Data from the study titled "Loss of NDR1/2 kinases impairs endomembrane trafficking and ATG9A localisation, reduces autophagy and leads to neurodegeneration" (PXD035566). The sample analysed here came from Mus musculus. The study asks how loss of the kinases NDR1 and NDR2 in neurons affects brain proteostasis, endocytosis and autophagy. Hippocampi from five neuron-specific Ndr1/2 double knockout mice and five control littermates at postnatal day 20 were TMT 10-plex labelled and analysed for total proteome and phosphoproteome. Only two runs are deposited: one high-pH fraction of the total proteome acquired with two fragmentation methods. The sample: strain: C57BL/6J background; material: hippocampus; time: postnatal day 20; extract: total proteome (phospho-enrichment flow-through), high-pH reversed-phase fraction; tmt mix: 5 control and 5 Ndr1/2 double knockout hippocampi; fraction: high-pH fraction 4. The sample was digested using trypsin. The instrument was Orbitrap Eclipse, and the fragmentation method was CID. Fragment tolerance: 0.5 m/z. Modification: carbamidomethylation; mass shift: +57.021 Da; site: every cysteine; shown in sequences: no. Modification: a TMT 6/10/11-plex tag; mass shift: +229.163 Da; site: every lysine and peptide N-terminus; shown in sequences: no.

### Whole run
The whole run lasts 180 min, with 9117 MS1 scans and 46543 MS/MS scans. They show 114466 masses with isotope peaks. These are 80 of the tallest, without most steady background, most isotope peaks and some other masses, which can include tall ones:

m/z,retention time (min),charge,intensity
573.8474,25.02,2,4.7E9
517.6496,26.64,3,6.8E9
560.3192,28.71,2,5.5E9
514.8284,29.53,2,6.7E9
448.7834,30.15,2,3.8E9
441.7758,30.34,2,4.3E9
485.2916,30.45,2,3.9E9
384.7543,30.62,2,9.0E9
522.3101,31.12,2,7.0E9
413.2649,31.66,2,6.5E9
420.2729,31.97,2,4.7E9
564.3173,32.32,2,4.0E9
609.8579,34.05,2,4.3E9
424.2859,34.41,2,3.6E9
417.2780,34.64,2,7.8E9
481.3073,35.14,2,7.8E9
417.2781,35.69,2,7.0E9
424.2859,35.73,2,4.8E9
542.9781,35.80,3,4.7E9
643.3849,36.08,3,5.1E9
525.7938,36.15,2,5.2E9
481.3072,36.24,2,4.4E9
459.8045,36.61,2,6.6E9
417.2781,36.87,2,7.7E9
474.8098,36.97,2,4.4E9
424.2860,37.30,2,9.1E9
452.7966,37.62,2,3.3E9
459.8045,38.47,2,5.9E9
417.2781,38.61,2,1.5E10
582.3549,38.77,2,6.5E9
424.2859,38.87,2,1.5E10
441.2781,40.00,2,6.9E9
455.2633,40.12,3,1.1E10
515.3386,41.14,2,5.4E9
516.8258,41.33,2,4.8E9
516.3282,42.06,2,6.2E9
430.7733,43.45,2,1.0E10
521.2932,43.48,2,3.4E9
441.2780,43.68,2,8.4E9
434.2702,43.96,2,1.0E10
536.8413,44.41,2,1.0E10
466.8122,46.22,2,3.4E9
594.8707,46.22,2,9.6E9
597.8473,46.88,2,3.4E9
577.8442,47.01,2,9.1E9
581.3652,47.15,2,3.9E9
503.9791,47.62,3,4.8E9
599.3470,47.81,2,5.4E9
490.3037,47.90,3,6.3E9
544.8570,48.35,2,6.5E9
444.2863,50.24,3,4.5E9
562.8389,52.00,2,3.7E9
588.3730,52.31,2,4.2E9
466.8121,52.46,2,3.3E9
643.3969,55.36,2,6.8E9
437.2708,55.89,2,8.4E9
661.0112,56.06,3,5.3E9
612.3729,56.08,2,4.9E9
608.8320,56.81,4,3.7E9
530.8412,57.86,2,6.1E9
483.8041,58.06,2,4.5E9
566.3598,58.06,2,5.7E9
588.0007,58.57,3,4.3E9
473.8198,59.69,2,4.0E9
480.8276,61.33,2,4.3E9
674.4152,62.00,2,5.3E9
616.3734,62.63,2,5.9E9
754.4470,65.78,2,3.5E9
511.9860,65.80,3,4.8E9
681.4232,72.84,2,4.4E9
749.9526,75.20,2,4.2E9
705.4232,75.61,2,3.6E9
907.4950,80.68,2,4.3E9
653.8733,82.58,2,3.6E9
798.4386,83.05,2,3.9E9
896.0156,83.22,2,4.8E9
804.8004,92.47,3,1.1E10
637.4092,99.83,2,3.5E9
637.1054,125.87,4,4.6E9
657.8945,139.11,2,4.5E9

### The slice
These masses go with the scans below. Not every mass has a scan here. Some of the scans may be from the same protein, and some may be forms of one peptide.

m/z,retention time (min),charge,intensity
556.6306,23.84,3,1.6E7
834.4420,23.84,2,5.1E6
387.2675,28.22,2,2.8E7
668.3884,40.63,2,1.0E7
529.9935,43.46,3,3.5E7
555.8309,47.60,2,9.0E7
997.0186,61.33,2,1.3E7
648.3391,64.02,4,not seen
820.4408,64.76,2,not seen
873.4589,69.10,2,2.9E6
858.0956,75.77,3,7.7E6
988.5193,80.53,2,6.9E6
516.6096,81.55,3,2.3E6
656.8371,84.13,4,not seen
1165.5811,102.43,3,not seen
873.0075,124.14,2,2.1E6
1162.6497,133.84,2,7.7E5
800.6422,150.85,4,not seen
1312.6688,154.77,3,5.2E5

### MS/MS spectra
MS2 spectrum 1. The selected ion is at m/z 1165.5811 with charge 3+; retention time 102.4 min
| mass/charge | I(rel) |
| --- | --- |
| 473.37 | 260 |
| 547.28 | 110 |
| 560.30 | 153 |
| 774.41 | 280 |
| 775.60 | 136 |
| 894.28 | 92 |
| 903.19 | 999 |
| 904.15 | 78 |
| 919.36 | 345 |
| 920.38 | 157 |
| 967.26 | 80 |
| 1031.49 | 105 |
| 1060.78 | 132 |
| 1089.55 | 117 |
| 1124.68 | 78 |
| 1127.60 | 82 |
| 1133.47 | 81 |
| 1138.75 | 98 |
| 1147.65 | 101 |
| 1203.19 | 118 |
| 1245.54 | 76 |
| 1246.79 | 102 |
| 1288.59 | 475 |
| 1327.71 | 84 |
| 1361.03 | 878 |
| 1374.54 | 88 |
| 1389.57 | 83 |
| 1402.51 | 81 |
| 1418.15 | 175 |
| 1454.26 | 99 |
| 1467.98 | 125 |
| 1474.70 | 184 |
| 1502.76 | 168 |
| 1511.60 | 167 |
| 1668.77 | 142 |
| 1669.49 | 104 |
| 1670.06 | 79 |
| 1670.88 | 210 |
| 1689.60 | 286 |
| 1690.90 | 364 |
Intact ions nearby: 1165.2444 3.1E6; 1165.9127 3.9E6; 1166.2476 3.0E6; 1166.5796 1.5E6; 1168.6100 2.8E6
Annotation: 903.19: y(15)^2+; 1361.03: b(23)^2+; 1288.59: y(21)^2+; 919.36: b(7); 1689.60: b(13); 774.41: y(5); 473.37: y(2); 1474.70: y(25)^2+; 1418.15: y(24)^2+; 1511.60: b(26)^2+; 920.38: b(7) isotope; 560.30: y(3); 775.60: y(5) isotope; 1060.78: y(18)^2+; 1467.98: b(25)^2+; 1203.19: b(20)^2+; 1089.55: y(8); 547.28: b(3); 1246.79: b(21)^2+; 1138.75: b(19)^2+; 1374.54: b(10); 1389.57: y(23)^2+; 967.26: b(15)^2+; 1245.54: b(9)
Best hit: STELGSDYYELSDSRGSAQESLDTISPK at M+1 - 0.90
Protein: Microtubule-associated protein 2 (Map2, P20357)

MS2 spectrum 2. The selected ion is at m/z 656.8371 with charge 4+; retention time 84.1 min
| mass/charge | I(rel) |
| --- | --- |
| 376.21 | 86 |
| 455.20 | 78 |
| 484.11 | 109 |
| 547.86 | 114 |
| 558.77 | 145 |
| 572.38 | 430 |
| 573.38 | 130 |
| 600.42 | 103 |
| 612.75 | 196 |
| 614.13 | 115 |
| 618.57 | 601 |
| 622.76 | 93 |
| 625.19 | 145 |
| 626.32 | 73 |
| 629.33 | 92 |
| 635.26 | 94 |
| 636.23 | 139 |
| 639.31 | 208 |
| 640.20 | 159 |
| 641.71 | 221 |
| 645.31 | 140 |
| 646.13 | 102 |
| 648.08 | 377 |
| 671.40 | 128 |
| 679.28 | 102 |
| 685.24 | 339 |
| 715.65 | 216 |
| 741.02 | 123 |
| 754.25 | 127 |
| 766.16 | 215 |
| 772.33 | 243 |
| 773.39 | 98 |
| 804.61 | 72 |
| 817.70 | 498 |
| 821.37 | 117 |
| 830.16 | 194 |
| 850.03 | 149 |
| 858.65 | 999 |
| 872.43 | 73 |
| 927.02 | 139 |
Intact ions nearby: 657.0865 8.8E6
Annotation: 858.65: y(15)^2+; 618.57: y(16)^3+; 817.70: b(21)^3+; 572.38: b(4); 685.24: y(18)^3+; 772.33: b(6); 715.65: y(12)^2+; 766.16: y(13)^2+; 830.16: y(14)^2+; 927.02: y(16)^2+; 573.38: b(4) isotope; 671.40: b(5); 741.02: b(13)^2+; 547.86: b(9)^2+ or y(14)-H2O^3+; 484.11: b(8)^2+; 773.39: b(6) isotope; 455.20: b(7)^2+
Best hit: GGLDVTHGQTGVESVYTTFRDR - 0.90
Protein: Rap1 GTPase-activating protein 2 (Rap1gap2, Q5SVL6)

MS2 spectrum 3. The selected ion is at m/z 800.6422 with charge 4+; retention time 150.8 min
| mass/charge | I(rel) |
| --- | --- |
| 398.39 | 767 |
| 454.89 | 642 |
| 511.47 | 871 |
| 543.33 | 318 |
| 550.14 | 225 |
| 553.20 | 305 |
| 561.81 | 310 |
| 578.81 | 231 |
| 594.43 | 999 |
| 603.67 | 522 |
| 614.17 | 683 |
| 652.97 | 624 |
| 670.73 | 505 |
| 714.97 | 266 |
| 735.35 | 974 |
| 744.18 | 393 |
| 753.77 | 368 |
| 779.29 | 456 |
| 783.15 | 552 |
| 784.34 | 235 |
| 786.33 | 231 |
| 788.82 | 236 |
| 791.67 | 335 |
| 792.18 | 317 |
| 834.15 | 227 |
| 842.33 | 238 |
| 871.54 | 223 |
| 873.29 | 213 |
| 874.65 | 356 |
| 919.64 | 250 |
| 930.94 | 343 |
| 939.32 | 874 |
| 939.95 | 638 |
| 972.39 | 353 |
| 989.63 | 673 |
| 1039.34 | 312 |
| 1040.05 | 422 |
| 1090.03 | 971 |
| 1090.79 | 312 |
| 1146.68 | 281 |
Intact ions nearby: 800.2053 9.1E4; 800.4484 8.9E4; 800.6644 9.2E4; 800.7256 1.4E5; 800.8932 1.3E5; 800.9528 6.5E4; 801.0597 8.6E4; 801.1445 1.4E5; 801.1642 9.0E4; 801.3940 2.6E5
Annotation: 1090.03: y(18)^2+; 939.32: y(15)^2+; 511.47: b(7)^2+; 398.39: b(5)^2+; 454.89: b(6)^2+; 753.77: y(12)^2+; 543.33: b(3); 1039.34: y(17)^2+; 561.81: b(8)^2+; 1146.68: y(19)^2+; 919.64: y(23)^3+; 842.33: y(7)-H2O
Best hit: TIVHDLLTTVEELCDQNEFHGSQER - 0.90
Protein: Tuberin (Tsc2, Q61037)

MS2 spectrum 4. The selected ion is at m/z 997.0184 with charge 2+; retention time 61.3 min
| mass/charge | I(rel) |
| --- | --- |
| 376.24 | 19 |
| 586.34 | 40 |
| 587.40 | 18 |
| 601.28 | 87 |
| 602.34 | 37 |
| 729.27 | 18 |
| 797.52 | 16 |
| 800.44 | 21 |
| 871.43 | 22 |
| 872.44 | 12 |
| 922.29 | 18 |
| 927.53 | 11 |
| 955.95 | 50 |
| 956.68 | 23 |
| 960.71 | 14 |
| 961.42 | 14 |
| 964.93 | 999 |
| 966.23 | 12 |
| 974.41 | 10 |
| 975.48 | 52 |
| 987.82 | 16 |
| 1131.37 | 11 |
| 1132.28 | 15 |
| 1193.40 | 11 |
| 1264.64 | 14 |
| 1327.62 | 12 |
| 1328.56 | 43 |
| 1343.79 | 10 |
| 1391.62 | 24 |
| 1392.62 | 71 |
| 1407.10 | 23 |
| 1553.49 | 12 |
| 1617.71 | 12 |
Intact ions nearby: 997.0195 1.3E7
Annotation: 601.28: b(3); 586.34: y(3); 602.34: b(3) isotope; 1391.62: y(11); 956.68: y(6)-H2O; 871.43: b(7); 800.44: b(6); 376.24: y(1); 587.40: y(3) isotope; 872.44: b(7) isotope
Best hit: QQDGAAAM(+15.99)EMQPLK at M+1 - 0.60; or QQDGAAAMEM(+15.99)QPLK at M+1 - 0.25
Protein: Plasma membrane calcium-transporting ATPase 2 (Atp2b2, Q9R0K7)

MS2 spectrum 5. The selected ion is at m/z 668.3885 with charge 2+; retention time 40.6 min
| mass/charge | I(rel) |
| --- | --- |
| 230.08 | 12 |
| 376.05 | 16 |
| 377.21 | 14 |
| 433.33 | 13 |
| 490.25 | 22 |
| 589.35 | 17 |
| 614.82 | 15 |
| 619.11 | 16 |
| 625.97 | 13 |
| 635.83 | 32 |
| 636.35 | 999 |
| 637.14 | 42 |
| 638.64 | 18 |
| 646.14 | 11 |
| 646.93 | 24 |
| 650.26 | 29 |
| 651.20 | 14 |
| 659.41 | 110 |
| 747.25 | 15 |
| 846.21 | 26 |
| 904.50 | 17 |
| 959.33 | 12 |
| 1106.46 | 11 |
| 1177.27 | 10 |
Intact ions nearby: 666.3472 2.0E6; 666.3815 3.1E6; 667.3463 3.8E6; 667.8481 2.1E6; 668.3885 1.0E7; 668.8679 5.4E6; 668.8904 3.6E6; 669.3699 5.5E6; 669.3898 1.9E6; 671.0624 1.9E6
Annotation: 659.41: prec-H2O^2+; 376.05: y(1)
Best hit: M(+15.99)IVQENK - 0.90
Protein: Armadillo repeat-containing protein 6 (Armc6, Q8BNU0)

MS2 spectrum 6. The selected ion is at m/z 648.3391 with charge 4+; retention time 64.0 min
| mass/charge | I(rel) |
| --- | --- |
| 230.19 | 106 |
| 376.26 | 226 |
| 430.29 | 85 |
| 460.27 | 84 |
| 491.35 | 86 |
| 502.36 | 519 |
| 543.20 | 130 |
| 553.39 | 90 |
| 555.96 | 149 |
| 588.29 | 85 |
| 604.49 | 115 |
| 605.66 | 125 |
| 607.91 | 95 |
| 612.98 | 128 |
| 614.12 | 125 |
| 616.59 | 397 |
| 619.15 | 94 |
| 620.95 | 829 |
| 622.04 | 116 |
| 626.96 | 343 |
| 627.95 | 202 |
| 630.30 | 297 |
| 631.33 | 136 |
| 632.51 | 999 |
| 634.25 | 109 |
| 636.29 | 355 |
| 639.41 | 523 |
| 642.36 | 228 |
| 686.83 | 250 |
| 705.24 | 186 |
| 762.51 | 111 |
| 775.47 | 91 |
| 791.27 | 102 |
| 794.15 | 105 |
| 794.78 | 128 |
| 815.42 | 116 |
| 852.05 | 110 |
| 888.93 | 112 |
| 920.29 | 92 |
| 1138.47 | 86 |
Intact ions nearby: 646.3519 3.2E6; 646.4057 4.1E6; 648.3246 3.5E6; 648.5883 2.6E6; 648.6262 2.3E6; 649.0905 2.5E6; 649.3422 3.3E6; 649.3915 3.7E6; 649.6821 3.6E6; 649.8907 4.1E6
Annotation: 502.36: b(5)^2+; 636.29: y(6); 376.26: y(4); 794.78: y(15)^2+; 852.05: y(16)^2+
Best hit: SVDKDPM(+15.99)LLSGTHVMEGSGR - 0.50; or SVDKDPMLLSGTHVM(+15.99)EGSGR - 0.40
Protein: Plasma membrane calcium-transporting ATPase 2 (Atp2b2, Q9R0K7)

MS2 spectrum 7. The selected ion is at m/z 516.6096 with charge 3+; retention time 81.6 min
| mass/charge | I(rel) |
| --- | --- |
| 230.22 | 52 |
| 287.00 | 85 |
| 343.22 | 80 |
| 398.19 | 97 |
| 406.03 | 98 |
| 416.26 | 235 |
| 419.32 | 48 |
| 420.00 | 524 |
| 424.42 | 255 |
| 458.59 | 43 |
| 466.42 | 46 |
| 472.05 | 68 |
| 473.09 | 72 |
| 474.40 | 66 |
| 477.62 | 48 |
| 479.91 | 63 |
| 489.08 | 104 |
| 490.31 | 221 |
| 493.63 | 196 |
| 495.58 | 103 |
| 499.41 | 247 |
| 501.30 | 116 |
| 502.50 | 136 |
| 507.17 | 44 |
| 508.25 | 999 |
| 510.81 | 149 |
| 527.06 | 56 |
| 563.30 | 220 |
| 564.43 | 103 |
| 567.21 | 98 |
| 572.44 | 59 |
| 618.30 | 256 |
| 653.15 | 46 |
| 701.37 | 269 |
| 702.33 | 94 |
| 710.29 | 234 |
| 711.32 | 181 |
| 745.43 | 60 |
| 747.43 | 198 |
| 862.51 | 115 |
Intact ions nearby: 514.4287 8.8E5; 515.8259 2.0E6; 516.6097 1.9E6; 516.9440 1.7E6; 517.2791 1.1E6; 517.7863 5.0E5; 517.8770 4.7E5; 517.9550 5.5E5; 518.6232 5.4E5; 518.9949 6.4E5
Annotation: 420.00: b(6)^2+; 701.37: b(5); 424.42: y(6)^2+; 416.26: y(3); 710.29: y(5); 563.30: y(4); 493.63: b(7)^2+; 510.81: prec-H2O^3+; 501.30: b(3); 489.08: y(7)^2+; 564.43: y(4) isotope; 567.21: b(8)^2+; 398.19: y(3)-H2O; 702.33: b(5) isotope; 479.91: y(7)-H2O^2+; 572.44: b(4)
Best hit: AAEAEHFFLQR - 0.99
Protein: Receptor-type tyrosine-protein phosphatase U (Ptpru, B1AUH1)

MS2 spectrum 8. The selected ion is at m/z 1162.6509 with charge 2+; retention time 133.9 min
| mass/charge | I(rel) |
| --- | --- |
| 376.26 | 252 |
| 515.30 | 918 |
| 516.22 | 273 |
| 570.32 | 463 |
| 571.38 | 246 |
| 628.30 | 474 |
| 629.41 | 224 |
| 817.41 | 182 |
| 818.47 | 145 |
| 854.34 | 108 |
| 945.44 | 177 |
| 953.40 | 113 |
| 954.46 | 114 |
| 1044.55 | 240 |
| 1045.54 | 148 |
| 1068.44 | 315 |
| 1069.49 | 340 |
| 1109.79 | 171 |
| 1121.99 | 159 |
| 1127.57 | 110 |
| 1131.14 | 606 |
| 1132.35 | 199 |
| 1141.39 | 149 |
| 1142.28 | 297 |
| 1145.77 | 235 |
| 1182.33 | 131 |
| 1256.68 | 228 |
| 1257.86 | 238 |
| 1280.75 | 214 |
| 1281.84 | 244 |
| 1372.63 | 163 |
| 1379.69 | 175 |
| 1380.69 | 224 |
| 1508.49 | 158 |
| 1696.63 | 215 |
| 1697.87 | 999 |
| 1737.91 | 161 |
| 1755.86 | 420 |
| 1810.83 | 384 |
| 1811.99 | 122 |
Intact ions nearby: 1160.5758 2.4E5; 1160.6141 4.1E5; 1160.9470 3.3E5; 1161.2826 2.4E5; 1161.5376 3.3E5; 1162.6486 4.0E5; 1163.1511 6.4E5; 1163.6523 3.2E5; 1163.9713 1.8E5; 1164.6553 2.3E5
Annotation: 515.30: b(3); 628.30: b(4); 570.32: y(3); 1068.44: b(8); 516.22: b(3) isotope; 376.26: y(1); 1044.55: y(7); 1256.68: y(9); 629.41: b(4) isotope; 1280.75: b(10); 817.41: y(5); 945.44: y(6); 1379.69: b(11); 1737.91: b(14)-NH3; 1045.54: y(7) isotope; 953.40: b(7); 854.34: b(6)
Best hit: GLDIPEVDLVVQSCPPK - 0.99
Protein: Nucleolar RNA helicase 2 (Ddx21, Q9JIK5)

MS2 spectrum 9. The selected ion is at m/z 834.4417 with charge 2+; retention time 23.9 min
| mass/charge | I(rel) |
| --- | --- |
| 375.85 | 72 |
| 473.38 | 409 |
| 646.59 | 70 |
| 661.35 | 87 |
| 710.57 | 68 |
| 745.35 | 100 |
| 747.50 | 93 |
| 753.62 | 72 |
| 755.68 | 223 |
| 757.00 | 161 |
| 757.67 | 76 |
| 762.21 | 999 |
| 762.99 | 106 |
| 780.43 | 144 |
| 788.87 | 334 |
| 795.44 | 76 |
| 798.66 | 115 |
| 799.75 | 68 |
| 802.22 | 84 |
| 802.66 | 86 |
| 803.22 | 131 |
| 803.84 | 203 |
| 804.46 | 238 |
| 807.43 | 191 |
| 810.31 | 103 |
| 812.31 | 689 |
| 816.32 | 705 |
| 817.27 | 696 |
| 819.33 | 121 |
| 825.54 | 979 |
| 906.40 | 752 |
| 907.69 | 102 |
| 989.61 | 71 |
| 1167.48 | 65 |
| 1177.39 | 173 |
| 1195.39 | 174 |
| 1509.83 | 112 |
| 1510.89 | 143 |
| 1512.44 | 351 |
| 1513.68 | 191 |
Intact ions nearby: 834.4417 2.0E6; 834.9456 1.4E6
Annotation: 762.21: b(4); 825.54: prec-H2O^2+; 906.40: y(7); 473.38: y(2); 1195.39: b(9); 1177.39: b(9)-H2O; 819.33: y(6); 745.35: b(4)-NH3; 661.35: y(4); 646.59: b(10)^2+; 1167.48: a(9)
Best hit: TRCDSASSTPK - 0.99
Protein: Rap1 GTPase-activating protein 2 (Rap1gap2, Q5SVL6)

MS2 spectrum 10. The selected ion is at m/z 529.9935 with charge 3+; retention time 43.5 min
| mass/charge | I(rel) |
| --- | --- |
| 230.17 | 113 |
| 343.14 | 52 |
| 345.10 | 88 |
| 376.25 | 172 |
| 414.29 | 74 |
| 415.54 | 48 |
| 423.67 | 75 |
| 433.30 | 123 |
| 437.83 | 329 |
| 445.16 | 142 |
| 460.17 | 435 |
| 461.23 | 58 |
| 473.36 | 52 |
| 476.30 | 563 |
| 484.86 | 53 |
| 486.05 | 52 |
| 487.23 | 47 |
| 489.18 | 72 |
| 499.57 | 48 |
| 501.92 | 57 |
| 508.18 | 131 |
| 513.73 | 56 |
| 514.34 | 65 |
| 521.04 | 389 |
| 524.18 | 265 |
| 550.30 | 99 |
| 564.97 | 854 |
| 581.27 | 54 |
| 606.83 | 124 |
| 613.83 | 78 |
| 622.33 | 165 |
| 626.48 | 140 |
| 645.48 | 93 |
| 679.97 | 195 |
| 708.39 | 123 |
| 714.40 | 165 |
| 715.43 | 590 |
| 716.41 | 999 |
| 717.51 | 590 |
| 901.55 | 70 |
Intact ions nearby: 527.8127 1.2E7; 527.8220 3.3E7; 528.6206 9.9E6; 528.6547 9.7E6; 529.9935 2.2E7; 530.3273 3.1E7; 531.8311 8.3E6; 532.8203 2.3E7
Annotation: 564.97: y(6)^2+; 460.17: b(2); 437.83: b(4)^2+; 524.18: prec-H2O^3+; 376.25: y(1); 714.40: y(4); 622.33: y(7)^2+; 606.83: b(7)^2+; 550.30: b(6)^2+; 345.10: b(1); 461.23: b(2) isotope
Best hit: DDGKPQLK - 0.99
Protein: Rab GTPase-activating protein 1-like (Rabgap1l, A6H6A9)

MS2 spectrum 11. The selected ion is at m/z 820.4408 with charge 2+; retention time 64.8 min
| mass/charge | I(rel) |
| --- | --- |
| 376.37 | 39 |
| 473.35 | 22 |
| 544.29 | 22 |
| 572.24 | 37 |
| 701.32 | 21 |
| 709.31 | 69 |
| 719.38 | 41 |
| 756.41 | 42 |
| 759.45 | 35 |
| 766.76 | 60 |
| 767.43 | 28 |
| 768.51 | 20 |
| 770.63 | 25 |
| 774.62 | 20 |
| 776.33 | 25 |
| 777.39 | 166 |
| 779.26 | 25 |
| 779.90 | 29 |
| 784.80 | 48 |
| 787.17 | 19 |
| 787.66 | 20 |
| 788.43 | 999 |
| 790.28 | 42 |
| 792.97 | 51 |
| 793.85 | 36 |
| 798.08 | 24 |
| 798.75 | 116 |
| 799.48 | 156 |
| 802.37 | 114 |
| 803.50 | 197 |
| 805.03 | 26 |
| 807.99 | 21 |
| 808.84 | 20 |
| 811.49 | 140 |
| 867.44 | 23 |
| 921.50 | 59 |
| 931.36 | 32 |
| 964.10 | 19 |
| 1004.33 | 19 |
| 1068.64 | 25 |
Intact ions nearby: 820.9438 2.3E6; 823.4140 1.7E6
Annotation: 788.43: a(6); 811.49: prec-H2O^2+; 709.31: y(4); 921.50: y(6); 719.38: b(5); 376.37: y(1); 572.24: b(4); 931.36: b(7); 1068.64: y(7); 473.35: b(3); 544.29: a(4); 701.32: b(5)-H2O
Best hit: ATAVM(+15.99)PDGQ(+0.98)FK - 0.95
Protein: Peroxiredoxin-1 (Prdx1, P35700)

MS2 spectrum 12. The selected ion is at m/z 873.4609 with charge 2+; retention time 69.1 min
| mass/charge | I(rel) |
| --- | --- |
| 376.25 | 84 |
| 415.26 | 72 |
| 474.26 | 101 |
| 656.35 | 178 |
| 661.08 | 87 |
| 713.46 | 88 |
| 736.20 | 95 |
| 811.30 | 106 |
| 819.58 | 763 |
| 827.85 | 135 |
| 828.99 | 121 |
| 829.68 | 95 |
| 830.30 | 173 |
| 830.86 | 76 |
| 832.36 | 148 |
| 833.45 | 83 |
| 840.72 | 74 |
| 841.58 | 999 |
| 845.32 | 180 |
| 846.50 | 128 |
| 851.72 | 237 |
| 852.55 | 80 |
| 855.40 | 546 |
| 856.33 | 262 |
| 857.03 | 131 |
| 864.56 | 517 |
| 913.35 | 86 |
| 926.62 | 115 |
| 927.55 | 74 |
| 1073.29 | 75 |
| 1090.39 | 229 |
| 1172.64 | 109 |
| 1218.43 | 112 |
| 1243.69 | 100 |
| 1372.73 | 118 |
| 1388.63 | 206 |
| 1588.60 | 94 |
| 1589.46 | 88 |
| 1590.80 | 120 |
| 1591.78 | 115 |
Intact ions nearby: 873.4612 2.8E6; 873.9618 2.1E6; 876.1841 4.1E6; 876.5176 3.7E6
Annotation: 864.56: prec-H2O^2+; 1090.39: y(10); 1388.63: y(13); 656.35: b(4); 1372.73: b(11); 1218.43: y(11); 1172.64: b(9); 1243.69: b(10); 713.46: b(5); 913.35: b(7); 415.26: b(2)
Best hit: QGLQGSLCVAEQAR - 0.99
Protein: Rootletin (Crocc, Q8CJ40)

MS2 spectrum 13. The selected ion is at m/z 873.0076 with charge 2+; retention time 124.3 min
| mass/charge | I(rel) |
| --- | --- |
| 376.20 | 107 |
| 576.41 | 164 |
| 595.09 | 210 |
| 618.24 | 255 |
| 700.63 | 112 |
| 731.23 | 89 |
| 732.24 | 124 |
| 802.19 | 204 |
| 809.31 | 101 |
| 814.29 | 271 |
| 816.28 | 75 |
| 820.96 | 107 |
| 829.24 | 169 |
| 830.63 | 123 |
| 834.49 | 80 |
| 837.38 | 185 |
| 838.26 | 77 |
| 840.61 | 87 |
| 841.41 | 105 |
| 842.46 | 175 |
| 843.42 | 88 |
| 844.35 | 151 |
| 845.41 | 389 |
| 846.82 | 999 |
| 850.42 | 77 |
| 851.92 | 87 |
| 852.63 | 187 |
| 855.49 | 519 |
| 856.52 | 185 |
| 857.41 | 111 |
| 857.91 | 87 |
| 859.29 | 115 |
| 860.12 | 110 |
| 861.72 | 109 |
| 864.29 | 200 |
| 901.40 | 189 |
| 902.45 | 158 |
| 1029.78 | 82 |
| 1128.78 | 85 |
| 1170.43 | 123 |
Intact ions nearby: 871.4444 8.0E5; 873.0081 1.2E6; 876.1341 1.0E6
Annotation: 618.24: b(4); 901.40: y(6); 576.41: y(3); 844.35: b(6); 376.20: y(1); 731.23: b(5); 816.28: a(6)
Best hit: DSADLLPLDSLK - 0.90
Protein: Nuclear receptor-interacting protein 2 (Nrip2, Q9JHR9)

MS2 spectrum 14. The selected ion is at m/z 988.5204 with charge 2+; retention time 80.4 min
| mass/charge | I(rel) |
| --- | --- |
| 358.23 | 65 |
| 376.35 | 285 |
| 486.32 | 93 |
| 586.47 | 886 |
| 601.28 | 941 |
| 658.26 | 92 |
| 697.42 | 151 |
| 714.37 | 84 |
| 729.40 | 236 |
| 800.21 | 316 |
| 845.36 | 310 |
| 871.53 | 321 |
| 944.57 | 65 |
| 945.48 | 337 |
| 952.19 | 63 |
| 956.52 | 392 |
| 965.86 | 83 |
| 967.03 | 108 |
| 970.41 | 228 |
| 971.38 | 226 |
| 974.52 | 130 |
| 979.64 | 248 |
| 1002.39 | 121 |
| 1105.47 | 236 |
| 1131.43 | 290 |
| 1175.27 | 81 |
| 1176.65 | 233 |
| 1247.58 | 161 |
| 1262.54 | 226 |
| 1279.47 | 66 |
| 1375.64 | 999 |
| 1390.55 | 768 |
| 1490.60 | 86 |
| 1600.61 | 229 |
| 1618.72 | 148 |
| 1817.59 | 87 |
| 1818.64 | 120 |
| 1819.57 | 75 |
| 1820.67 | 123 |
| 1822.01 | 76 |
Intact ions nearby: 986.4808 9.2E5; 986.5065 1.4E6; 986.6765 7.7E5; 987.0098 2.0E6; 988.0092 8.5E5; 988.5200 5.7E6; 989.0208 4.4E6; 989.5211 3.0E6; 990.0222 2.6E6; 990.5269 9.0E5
Annotation: 1375.64: y(11); 601.28: b(3); 586.47: y(3); 1390.55: b(11); 956.52: y(6)-H2O; 871.53: b(7); 800.21: b(6); 845.36: y(5); 1131.43: b(9); 376.35: y(1); 979.64: prec-H2O^2+; 729.40: b(5); 1105.47: y(7); 1176.65: y(8); 1600.61: b(13); 1262.54: b(10); 1247.58: y(9); 697.42: y(4)-NH3; 1618.72: y(13); 974.52: y(6); 1002.39: b(8); 486.32: b(2); 658.26: b(4); 1490.60: y(12); 714.37: y(4)
Best hit: QQDGAAAMEMQPLK - 0.99
Protein: Plasma membrane calcium-transporting ATPase 2 (Atp2b2, Q9R0K7)

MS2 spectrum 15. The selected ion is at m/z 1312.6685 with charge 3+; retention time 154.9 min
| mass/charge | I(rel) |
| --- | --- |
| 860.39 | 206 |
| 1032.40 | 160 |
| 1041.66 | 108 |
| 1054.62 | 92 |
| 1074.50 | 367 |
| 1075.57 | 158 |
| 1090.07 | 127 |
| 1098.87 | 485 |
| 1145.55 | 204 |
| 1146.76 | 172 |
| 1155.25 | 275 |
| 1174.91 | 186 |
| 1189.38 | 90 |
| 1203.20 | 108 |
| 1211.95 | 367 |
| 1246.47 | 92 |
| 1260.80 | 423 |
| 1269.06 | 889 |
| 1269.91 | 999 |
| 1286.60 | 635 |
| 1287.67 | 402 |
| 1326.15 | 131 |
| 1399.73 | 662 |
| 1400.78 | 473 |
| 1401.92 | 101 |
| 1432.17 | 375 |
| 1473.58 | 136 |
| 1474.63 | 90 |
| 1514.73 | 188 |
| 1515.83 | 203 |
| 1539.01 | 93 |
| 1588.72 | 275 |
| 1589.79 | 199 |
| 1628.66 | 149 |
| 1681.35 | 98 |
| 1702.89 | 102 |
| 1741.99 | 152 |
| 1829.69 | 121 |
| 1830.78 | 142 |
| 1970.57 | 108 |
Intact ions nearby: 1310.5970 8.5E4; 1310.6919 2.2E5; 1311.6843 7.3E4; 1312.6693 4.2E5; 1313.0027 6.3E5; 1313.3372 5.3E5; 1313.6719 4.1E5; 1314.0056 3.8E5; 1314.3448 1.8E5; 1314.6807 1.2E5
Annotation: 1269.06: b(20)^2+; 1399.73: y(13); 1286.60: y(12); 1098.87: b(17)^2+ or y(29)^3+; 1400.78: y(13) isotope; 1287.67: y(12) isotope; 1432.17: b(23)^2+; 1074.50: y(10); 1211.95: b(19)^2+; 1588.72: b(12); 1155.25: b(18)^2+; 860.39: y(8); 1145.55: b(8); 1515.83: y(14) isotope; 1589.79: b(12) isotope; 1514.73: y(14); 1174.91: y(21)^2+; 1032.40: b(7); 1075.57: y(10) isotope; 1326.15: b(21)^2+; 1539.01: b(25)^2+; 1246.47: b(9)
Best hit: EIGNCTQITNLDLQHNDLLDLPDTIGNLSSLNR - 0.90
Protein: Leucine-rich repeat protein SHOC-2 (Shoc2, O88520)

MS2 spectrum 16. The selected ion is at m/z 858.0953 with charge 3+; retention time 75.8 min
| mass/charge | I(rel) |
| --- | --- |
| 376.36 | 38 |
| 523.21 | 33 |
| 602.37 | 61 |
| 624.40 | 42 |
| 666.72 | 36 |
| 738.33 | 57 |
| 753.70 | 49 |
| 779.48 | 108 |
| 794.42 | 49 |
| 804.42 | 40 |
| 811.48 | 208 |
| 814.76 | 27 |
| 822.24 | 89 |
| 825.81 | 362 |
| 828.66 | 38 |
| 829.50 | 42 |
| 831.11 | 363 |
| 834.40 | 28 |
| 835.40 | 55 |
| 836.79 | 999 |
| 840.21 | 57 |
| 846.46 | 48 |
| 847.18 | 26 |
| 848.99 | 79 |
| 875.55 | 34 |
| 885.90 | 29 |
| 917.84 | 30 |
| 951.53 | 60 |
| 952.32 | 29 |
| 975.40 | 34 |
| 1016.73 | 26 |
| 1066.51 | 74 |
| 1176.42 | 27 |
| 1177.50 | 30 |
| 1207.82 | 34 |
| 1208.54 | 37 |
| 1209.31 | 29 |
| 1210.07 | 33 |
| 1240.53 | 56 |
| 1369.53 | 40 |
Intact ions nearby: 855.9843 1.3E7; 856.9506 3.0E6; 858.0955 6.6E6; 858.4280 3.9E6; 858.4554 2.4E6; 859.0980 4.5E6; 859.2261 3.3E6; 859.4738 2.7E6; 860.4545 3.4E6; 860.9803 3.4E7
Annotation: 811.48: b(12)^2+; 1066.51: y(7); 602.37: y(8)^2+; 951.53: y(6); 738.33: y(4); 1240.53: b(9); 835.40: y(5)-NH3; 624.40: y(3); 1369.53: b(10); 376.36: y(1); 666.72: y(9)^2+; 875.55: b(6); 523.21: y(2); 917.84: b(14)^2+; 834.40: y(5)-H2O
Best hit: ASQM(+15.99)IVSYDEHDVNNTFK - 0.99
Protein: Rap1 GTPase-activating protein 2 (Rap1gap2, Q5SVL6)

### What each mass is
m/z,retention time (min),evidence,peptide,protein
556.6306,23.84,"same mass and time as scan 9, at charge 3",TRCDSASSTPK,Rap1gap2
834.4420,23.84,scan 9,TRCDSASSTPK,Rap1gap2
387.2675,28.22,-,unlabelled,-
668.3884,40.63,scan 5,M(+15.99)IVQENK,Armc6
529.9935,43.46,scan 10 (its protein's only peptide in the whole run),DDGKPQLK,Rabgap1l (rests on one peptide)
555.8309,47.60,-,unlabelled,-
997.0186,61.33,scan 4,QQDGAAAM(+15.99)EMQPLK at M+1 (site uncertain),Atp2b2
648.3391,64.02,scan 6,SVDKDPM(+15.99)LLSGTHVMEGSGR (site uncertain),Atp2b2
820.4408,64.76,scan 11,ATAVM(+15.99)PDGQ(+0.98)FK,Prdx1
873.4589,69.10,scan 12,QGLQGSLCVAEQAR,Crocc
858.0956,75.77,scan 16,ASQM(+15.99)IVSYDEHDVNNTFK,Rap1gap2
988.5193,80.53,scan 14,QQDGAAAMEMQPLK,Atp2b2
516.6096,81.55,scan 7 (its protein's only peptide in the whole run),AAEAEHFFLQR,Ptpru (rests on one peptide)
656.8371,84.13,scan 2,GGLDVTHGQTGVESVYTTFRDR,Rap1gap2
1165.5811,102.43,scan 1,STELGSDYYELSDSRGSAQESLDTISPK at M+1,Map2
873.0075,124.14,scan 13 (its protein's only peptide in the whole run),DSADLLPLDSLK,Nrip2 (rests on one peptide)
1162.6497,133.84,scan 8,GLDIPEVDLVVQSCPPK,Ddx21
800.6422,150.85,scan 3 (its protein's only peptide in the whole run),TIVHDLLTTVEELCDQNEFHGSQER,Tsc2 (rests on one peptide)
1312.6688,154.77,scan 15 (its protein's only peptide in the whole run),EIGNCTQITNLDLQHNDLLDLPDTIGNLSSLNR,Shoc2 (rests on one peptide)

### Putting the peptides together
- Scans 2, 9 and 16: 3 peptides of Rap1 GTPase-activating protein 2 (Rap1gap2, Q5SVL6). These scans cover residues 225-242, 289-310 and 563-573 of its 712 residues.
- Scans 4, 6 and 14: 2 peptides of Plasma membrane calcium-transporting ATPase 2 (Atp2b2, Q9R0K7). These scans cover residues 251-270 and 305-318 of its 1198 residues.